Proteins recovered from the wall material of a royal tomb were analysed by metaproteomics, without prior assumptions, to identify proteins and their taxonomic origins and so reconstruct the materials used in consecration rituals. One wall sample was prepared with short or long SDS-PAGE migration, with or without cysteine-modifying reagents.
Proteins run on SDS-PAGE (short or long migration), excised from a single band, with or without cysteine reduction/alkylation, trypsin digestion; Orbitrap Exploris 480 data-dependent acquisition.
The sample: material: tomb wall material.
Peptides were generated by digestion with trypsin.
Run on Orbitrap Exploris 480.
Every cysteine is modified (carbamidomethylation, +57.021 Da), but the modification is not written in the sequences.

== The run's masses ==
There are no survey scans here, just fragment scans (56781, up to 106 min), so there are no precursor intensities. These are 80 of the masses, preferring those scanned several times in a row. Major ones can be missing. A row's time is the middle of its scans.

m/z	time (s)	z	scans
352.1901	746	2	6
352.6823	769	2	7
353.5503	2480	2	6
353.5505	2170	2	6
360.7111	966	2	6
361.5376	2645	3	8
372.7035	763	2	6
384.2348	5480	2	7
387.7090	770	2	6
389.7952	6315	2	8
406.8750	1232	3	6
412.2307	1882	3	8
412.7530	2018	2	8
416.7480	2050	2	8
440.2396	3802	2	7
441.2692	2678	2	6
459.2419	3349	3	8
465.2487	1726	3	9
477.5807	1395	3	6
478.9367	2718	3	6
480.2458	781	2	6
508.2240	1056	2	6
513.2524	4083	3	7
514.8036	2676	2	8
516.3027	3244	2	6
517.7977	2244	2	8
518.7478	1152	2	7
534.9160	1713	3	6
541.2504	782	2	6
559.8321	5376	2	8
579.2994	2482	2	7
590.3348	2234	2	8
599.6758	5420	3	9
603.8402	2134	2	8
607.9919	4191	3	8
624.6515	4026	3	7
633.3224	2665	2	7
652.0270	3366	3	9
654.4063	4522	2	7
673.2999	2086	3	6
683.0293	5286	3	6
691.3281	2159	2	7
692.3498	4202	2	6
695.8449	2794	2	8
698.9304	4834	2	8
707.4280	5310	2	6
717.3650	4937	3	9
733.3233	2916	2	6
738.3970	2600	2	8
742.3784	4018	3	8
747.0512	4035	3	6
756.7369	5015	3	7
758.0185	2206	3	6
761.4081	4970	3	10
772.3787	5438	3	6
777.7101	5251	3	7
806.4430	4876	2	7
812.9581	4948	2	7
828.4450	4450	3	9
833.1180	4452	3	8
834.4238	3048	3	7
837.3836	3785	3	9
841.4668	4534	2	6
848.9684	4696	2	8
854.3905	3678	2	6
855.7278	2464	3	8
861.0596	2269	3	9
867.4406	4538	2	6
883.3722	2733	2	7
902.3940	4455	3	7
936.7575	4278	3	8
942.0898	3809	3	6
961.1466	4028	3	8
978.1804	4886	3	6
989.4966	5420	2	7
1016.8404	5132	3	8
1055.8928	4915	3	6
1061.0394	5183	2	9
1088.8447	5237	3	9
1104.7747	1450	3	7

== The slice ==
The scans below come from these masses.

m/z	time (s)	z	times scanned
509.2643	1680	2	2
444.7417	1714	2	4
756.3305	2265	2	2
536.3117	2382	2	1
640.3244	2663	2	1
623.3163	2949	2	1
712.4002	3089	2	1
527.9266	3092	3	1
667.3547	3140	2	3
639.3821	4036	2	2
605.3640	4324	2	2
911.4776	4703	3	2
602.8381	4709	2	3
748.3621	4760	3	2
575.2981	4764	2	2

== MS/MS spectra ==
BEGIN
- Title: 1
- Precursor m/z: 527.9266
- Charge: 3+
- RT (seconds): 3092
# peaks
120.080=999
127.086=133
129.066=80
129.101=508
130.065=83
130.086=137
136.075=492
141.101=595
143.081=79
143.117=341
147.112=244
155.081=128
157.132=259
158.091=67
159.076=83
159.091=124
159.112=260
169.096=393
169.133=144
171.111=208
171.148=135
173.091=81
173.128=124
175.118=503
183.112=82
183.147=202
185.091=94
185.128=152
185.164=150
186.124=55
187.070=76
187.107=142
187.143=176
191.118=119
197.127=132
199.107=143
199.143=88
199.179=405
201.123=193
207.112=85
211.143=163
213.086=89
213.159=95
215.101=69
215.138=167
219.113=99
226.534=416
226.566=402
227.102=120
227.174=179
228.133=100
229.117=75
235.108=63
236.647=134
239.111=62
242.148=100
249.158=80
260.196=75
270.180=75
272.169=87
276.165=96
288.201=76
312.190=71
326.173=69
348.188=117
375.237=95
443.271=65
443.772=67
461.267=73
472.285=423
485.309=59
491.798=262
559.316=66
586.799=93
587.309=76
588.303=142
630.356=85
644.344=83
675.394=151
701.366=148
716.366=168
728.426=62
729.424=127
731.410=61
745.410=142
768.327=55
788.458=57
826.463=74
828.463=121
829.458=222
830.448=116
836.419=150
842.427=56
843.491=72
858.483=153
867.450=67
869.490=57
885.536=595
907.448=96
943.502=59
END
Explained peaks: no assignments
Rank 1: none found

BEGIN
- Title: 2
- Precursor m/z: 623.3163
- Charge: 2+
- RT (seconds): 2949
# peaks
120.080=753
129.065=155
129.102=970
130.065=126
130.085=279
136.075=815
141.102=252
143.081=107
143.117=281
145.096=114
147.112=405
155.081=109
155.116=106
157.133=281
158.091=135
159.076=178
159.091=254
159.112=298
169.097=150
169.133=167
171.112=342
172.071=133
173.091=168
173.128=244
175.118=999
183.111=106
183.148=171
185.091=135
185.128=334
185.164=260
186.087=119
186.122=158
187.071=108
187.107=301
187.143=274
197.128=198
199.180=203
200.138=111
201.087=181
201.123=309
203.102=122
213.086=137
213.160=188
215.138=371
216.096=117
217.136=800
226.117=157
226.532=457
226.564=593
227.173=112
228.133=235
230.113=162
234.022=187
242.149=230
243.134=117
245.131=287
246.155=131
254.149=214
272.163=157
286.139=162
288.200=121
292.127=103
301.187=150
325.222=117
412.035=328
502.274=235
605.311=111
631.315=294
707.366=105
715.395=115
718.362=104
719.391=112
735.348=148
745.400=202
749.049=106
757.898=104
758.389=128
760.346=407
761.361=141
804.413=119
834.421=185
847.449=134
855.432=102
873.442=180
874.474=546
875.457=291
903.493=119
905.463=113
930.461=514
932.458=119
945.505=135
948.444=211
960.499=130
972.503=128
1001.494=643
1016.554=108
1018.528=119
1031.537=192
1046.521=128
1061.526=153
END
Explained peaks:
175.12	y1
631.32	y6
760.35	y7
873.44	y8
930.46	y9
1001.49	y10
245.13	b2
158.09	y1-NH3
855.43	y8-H2O
217.14	a2
Rank 1: MLAGLEDVNAGR
Assignment confidence: strong, 90%
Competing matches: none close

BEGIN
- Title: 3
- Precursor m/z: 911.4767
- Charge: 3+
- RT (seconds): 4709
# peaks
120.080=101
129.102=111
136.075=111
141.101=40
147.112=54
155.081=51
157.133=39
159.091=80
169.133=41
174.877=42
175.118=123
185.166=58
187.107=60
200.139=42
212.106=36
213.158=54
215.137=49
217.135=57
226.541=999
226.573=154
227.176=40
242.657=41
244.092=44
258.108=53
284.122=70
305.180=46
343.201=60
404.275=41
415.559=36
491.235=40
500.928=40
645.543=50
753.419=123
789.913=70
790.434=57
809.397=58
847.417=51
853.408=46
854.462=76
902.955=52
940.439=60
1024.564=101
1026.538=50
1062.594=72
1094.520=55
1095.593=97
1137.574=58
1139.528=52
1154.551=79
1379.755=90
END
Explained peaks:
147.11	y1
305.18	y3
753.42	y7
854.46	y8
1024.56	y10
1095.59	y11
789.91	y16++
940.44	b9
1154.55	b11
129.10	y1-H2O
187.11	y2-NH3
217.14	a2
Rank 1: MIGPNCPGIITPGESLAGITPHTITGK
Assignment confidence: strong, 90%
Competing matches: none close

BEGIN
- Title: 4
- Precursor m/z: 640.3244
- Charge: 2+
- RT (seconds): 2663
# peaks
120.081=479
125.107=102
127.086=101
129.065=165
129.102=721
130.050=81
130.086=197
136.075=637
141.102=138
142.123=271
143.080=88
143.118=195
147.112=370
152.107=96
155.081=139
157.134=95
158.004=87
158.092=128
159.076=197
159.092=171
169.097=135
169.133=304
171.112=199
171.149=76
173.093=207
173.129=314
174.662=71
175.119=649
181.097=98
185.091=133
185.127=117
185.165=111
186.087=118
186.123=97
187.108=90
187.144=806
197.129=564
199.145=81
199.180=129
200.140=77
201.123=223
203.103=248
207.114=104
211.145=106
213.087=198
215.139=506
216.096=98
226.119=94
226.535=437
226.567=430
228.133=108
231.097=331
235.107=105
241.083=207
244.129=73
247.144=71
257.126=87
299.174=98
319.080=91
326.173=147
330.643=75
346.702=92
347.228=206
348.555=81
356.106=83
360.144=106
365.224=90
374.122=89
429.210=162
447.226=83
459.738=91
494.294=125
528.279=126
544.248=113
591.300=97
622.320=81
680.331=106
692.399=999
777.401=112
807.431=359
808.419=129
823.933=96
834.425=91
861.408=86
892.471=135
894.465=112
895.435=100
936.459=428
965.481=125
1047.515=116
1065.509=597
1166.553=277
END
Explained peaks:
147.11	y1
347.23	y3
494.29	y4
692.40	y6
346.70	y6++
807.43	y7
936.46	y8
1065.51	y9
1166.55	y10
215.14	b2
129.10	y1-H2O
130.09	y1-NH3
197.13	b2-H2O
326.17	b3-H2O
187.14	a2
447.23	internal-PTFT
120.08	imm(F)
Rank 1: LTEEDPTFTVK
Assignment confidence: very strong, 99%
Competing matches: none close

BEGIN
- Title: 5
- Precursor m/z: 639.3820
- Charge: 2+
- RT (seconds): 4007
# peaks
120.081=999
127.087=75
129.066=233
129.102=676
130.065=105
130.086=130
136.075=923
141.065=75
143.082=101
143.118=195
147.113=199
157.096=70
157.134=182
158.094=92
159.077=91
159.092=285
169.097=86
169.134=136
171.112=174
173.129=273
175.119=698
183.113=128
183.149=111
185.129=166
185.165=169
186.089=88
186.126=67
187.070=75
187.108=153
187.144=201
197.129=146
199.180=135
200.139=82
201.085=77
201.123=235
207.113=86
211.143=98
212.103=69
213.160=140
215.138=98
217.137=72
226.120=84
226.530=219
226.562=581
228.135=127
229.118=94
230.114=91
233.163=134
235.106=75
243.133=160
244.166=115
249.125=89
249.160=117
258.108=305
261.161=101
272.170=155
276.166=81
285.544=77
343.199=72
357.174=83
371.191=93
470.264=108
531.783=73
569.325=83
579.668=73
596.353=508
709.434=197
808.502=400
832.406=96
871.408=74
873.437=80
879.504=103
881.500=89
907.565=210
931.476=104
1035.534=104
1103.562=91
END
Explained peaks:
175.12	y1
272.17	y2
596.35	y6
709.43	y7
808.50	y8
907.57	y9
129.07	b2
258.11	b3
371.19	b4
470.26	b5
569.33	b6
158.09	y1-NH3
230.11	a3
343.20	a4
226.12	internal-PAG
228.14	internal-AGV
Rank 1: GAEIVVIPAGVPR
Assignment confidence: very strong, 99%
Competing matches: none close

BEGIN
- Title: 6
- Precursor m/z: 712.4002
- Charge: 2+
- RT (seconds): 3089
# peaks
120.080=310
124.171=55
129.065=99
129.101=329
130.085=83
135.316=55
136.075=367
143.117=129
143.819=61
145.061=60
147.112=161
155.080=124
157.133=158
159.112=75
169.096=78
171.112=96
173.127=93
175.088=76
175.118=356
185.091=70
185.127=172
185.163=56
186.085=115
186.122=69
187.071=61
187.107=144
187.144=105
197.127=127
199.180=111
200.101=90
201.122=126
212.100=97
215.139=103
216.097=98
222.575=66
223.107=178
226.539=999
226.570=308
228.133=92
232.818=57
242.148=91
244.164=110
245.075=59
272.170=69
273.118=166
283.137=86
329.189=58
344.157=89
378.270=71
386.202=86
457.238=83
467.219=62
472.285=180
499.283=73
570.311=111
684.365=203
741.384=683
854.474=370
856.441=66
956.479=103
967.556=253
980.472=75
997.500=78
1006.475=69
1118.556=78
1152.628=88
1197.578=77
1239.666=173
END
Explained peaks:
175.12	y1
472.29	y4
684.37	y6
741.38	y7
854.47	y8
967.56	y9
1152.63	y11
1239.67	y12
185.13	b2
457.24	b5
157.13	a2
244.16	a3
216.10	internal-ASG
273.12	internal-SGQ
344.16	internal-ASGQ
386.20	internal-SGQL
Rank 1: IASGQLLGPDTPVR
Assignment confidence: very strong, 99%
Competing matches: none close

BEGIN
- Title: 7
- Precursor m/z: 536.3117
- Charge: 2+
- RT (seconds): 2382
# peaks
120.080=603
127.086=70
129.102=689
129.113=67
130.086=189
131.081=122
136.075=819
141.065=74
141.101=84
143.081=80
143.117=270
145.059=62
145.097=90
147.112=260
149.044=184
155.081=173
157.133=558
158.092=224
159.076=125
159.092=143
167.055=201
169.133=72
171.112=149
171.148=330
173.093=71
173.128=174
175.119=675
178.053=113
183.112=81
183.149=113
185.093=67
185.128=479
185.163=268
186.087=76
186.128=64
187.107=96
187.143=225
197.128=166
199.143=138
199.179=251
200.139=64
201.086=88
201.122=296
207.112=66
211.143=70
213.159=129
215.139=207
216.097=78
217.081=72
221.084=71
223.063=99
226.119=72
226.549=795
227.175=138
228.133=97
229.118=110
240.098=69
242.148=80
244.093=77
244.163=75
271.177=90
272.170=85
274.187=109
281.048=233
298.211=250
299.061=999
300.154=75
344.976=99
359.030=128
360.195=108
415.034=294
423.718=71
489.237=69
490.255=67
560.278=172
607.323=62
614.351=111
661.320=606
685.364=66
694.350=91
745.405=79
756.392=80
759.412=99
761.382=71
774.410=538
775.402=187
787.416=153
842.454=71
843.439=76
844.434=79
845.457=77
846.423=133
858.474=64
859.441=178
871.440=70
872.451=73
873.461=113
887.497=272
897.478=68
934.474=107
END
Explained peaks:
175.12	y1
360.20	y3
489.24	y4
560.28	y5
661.32	y6
774.41	y7
887.50	y8
185.13	b2
298.21	b3
158.09	y1-NH3
756.39	y7-H2O
157.13	a2
129.11	imm(R)
Rank 1: AIILTAEGQR
Assignment confidence: very strong, 99%
Competing matches: none close

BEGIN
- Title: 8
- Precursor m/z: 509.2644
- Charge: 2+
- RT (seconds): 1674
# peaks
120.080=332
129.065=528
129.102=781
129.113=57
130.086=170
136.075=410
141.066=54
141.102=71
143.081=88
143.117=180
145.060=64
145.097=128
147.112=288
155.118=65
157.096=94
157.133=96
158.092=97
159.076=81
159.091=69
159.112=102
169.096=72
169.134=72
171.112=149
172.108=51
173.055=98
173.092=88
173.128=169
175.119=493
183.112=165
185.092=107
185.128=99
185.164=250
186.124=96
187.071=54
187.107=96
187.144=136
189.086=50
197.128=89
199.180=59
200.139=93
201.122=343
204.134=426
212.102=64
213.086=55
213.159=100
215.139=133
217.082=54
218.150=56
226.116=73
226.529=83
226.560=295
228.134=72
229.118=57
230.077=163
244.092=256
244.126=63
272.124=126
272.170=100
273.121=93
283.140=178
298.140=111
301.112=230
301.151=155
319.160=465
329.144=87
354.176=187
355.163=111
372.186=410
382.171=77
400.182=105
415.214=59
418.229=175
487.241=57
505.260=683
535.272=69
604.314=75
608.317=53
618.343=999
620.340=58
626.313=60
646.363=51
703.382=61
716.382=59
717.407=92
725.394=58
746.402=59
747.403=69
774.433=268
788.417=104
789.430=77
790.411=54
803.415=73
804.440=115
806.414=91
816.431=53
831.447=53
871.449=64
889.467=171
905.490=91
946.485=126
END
Explained peaks:
147.11	y1
204.13	y2
319.16	y3
418.23	y4
505.26	y5
618.34	y6
717.41	y7
774.43	y8
889.47	y9
946.49	y10
129.07	b2
244.09	b3
301.11	b4
400.18	b5
129.10	y1-H2O
130.09	y1-NH3
186.12	y2-H2O
187.11	y2-NH3
301.15	y3-H2O
244.13	y5-H2O++
871.45	y9-H2O
382.17	b5-H2O
273.12	a4
372.19	a5
230.08	internal-GDG
272.12	internal-DGV
329.14	internal-GDGV
Rank 1: AGDGVLSVDGK
Assignment confidence: very strong, 99%
Competing matches: none close

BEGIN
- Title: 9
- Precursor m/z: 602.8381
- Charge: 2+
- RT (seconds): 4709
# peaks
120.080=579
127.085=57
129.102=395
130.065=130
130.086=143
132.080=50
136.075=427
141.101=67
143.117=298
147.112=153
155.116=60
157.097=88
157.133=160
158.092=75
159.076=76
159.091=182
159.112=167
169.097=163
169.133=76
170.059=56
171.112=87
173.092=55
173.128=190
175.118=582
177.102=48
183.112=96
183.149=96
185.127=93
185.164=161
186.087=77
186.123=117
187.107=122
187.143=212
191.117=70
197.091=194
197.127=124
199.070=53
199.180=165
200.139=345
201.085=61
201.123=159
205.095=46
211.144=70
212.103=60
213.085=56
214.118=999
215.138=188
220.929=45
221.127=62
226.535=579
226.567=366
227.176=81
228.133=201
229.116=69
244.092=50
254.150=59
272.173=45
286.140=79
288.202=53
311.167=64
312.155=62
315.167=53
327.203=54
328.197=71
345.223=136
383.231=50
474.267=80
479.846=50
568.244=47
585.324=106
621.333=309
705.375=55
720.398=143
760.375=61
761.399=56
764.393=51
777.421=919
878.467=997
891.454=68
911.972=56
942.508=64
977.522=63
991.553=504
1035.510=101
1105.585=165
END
Explained peaks:
175.12	y1
288.20	y2
345.22	y3
474.27	y4
621.33	y5
311.17	y5++
720.40	y6
777.42	y7
878.47	y8
991.55	y9
1105.59	y10
214.12	b2
327.20	b3
158.09	y1-NH3
328.20	y3-NH3
197.09	b2-NH3
186.12	a2
129.10	internal-GV-CO
143.12	internal-GL-CO
157.10	internal-GV
159.08	internal-TG
171.11	internal-GL
187.14	internal-LT-CO
197.13	internal-LT-H2O
200.14	internal-NL-CO
215.14	internal-LT
228.13	internal-NL
120.08	imm(F)
Rank 1: VNLTGVFEGLR
Assignment confidence: very strong, 99%
Competing matches: none close

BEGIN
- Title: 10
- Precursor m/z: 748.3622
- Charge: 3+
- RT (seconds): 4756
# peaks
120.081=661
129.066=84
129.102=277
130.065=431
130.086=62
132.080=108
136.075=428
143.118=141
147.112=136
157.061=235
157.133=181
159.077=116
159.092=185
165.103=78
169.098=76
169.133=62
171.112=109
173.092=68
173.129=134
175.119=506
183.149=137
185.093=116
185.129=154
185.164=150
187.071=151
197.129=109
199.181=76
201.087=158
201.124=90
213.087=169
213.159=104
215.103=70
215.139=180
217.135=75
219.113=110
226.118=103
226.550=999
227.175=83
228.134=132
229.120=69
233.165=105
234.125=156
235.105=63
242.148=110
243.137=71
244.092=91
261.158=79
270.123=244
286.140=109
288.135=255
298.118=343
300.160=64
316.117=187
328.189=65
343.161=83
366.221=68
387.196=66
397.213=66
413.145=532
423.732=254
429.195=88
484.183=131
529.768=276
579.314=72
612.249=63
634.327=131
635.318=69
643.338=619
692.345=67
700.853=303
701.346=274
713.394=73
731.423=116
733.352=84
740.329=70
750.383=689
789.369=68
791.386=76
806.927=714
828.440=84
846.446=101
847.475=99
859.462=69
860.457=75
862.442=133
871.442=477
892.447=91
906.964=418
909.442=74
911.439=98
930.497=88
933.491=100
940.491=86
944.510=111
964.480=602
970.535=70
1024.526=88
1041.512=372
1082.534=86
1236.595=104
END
Explained peaks:
175.12	y1
731.42	y5
366.22	y5++
846.45	y6
423.73	y6++
529.77	y8++
579.31	y9++
643.34	y10++
700.85	y11++
750.38	y12++
806.93	y13++
871.44	y14++
906.96	y15++
964.48	y16++
828.44	y6-H2O
1041.51	y8-NH3
634.33	y10-H2O++
692.35	y11-NH3++
862.44	y14-H2O++
298.12	b2-H2O
413.15	b3-H2O
484.18	b4-H2O
288.14	a2
159.08	internal-DA-CO
169.13	internal-VP-CO
173.09	internal-AE-CO
185.09	internal-PD-CO
185.16	internal-IV-CO
187.07	internal-DA
197.13	internal-VP
201.09	internal-AE
213.09	internal-PD
213.16	internal-IV
215.10	internal-VD
215.14	internal-IT
228.13	internal-QV
244.09	internal-DQ
328.19	internal-IVD
343.16	internal-VDQ
429.20	internal-DAEI
159.09	imm(W)
Rank 1: EWDAEIVDQVPDDRITWR
Assignment confidence: very strong, 99%
Competing matches: none close

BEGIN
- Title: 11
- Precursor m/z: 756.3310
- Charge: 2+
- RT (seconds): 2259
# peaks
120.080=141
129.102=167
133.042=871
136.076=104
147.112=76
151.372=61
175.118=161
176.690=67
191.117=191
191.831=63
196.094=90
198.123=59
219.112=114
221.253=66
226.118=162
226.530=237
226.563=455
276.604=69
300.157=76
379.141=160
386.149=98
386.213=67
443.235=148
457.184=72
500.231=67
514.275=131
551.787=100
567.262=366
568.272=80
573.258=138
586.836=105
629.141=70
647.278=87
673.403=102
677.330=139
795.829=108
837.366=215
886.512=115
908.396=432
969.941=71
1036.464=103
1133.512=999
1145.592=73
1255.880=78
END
Explained peaks:
175.12	y1
386.21	y4
443.24	y5
514.28	y6
677.33	y7
837.37	y8
908.40	y9
1036.46	y10
1133.51	y11
567.26	y11++
647.28	y12++
219.11	b2
379.14	b3
191.12	a2
198.12	internal-PQ-CO
226.12	internal-PQ
386.15	internal-CPQ
457.18	internal-CPQA
120.08	imm(F)
133.04	imm(C(cam))
136.08	imm(Y)
Rank 1: AFCPQACYAGGPGR
Assignment confidence: very strong, 99%
Competing matches: none close

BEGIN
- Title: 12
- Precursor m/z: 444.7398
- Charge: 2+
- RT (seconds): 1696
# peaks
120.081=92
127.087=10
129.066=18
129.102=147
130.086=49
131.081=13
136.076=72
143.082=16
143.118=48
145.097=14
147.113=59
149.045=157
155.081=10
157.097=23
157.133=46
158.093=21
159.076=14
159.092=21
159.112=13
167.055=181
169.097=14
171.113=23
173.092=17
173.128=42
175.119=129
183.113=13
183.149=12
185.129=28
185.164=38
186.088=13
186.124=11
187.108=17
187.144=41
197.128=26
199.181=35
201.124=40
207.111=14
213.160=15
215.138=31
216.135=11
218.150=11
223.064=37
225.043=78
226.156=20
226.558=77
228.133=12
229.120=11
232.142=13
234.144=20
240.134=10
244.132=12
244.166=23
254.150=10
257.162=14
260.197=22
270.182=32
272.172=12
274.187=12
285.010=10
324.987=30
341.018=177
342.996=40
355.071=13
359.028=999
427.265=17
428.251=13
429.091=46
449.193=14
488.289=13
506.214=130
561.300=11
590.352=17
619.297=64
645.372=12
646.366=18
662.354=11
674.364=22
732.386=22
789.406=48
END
Explained peaks:
175.12	y1
232.14	y2
449.19	y4
506.21	y5
619.30	y6
732.39	y7
789.41	y8
157.10	b2
270.18	b3
158.09	y1-NH3
129.10	a2
Rank 1: VGLIGCGGR
Assignment confidence: very strong, 99%
Competing matches: none close

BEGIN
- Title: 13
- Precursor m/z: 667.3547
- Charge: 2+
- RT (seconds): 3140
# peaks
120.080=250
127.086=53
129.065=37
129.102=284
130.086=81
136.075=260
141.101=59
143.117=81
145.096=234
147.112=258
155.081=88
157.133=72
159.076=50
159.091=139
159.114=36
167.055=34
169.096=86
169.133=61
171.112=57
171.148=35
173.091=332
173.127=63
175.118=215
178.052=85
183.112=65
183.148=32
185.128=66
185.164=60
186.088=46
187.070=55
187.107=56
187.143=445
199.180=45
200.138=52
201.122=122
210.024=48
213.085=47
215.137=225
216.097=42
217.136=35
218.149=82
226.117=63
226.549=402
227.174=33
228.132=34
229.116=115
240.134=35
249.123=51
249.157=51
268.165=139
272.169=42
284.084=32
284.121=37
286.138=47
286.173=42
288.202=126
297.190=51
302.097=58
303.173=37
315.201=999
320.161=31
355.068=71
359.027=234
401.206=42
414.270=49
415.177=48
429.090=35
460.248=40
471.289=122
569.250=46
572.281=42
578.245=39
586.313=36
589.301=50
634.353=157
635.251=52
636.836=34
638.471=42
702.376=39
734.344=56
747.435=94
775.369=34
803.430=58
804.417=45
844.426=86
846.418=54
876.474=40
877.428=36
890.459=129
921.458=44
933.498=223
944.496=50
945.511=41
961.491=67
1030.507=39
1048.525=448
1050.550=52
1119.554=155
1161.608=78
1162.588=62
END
Explained peaks:
175.12	y1
288.20	y2
460.25	y4
589.30	y5
702.38	y6
803.43	y7
890.46	y8
961.49	y9
1048.53	y10
1119.55	y11
215.14	b2
286.17	b3
1030.51	y10-H2O
268.17	b3-H2O
187.14	a2
286.14	internal-GDL
302.10	internal-EGD
Rank 1: TLASASTIEGDLR
Assignment confidence: very strong, 99%
Competing matches: none close

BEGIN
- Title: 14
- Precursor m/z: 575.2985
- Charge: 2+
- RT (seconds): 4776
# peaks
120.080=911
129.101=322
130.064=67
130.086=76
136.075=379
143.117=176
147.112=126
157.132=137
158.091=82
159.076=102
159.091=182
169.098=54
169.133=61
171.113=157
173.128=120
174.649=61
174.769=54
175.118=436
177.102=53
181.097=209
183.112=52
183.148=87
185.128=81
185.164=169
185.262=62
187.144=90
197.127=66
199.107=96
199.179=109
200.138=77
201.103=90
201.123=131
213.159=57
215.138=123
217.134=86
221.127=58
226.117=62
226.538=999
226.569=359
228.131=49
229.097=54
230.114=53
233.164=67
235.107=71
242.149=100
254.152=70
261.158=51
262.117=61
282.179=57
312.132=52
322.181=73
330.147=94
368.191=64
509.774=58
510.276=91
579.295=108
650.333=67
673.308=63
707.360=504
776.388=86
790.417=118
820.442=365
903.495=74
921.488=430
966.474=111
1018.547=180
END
Explained peaks:
175.12	y1
322.18	y2
579.30	y4
650.33	y5
707.36	y6
820.44	y7
921.49	y8
1018.55	y9
509.77	y9++
229.10	b2
330.15	b3
158.09	y1-NH3
312.13	b3-H2O
201.10	a2
242.15	internal-LGA
120.08	imm(F)
159.09	imm(W)
Rank 1: MPTLGAWAFR
Assignment confidence: very strong, 99%
Competing matches: none close

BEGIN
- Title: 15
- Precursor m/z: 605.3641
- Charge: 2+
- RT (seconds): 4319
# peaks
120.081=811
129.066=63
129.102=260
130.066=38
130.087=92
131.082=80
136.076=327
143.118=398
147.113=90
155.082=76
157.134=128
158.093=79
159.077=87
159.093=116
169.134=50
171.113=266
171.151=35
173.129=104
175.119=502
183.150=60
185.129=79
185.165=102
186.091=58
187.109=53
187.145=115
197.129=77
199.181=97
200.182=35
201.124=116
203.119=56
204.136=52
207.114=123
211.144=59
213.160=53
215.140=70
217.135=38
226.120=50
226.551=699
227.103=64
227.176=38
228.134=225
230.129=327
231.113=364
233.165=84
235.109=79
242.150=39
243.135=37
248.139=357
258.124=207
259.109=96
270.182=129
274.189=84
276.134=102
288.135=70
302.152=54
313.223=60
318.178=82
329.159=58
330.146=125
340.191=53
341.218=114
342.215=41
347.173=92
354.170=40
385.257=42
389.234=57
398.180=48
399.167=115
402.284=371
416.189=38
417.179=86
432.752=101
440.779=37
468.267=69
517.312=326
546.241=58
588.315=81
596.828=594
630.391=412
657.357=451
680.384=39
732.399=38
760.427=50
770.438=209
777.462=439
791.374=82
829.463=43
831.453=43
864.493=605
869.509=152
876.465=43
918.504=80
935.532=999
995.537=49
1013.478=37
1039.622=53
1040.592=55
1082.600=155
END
Explained peaks:
147.11	y1
204.14	y2
318.18	y3
657.36	y6
770.44	y7
869.51	y8
1039.62	y10
171.11	b2
228.13	b3
341.22	b4
129.10	y1-H2O
130.09	y1-NH3
187.11	y2-NH3
143.12	a2
313.22	a4
Rank 1: AVGLVLPELNGK
Assignment confidence: very strong, 99%
Competing matches: none close

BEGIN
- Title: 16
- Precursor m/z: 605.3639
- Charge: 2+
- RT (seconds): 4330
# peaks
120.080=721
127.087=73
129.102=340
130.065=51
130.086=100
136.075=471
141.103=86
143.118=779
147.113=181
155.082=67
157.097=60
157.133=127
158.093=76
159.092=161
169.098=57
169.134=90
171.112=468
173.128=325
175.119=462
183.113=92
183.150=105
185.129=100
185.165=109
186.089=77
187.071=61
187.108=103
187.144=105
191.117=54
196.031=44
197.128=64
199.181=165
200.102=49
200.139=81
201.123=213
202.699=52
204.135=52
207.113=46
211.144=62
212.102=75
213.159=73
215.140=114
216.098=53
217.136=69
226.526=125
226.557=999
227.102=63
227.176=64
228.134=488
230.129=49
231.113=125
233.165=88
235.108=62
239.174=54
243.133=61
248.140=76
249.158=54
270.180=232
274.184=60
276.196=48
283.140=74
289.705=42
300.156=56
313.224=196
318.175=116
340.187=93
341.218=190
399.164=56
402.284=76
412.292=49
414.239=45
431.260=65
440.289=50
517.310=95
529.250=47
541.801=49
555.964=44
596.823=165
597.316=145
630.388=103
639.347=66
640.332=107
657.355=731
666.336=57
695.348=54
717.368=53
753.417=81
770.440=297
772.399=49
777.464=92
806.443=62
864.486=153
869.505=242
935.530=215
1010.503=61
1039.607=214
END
The same precursor as scan 15 and at about the same time. The peaks in common include scan 15's b4, y1, y2, y3, y6, y7, y8 and y10.
Explained peaks:
147.11	y1
204.14	y2
318.18	y3
431.26	y4
657.36	y6
770.44	y7
869.51	y8
1039.61	y10
171.11	b2
228.13	b3
341.22	b4
440.29	b5
129.10	y1-H2O
130.09	y1-NH3
187.11	y2-NH3
639.35	y6-H2O
640.33	y6-NH3
753.42	y7-NH3
143.12	a2
200.14	a3
313.22	a4
412.29	a5
270.18	internal-VGL
340.19	internal-LPE
Rank 1: AVGLVLPELNGK
Assignment confidence: very strong, 99%
Competing matches: none close

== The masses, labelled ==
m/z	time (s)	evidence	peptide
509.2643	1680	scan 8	AGDGVLSVDGK
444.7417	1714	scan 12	VGLIGCGGR
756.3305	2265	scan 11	AFCPQACYAGGPGR
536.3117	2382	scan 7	AIILTAEGQR
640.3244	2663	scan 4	LTEEDPTFTVK
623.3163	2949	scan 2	MLAGLEDVNAGR
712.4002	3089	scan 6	IASGQLLGPDTPVR
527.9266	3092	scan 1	unassigned
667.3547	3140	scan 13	TLASASTIEGDLR
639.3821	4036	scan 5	GAEIVVIPAGVPR
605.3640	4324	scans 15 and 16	AVGLVLPELNGK
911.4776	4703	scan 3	MIGPNCPGIITPGESLAGITPHTITGK
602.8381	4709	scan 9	VNLTGVFEGLR
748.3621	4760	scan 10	EWDAEIVDQVPDDRITWR
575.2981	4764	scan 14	MPTLGAWAFR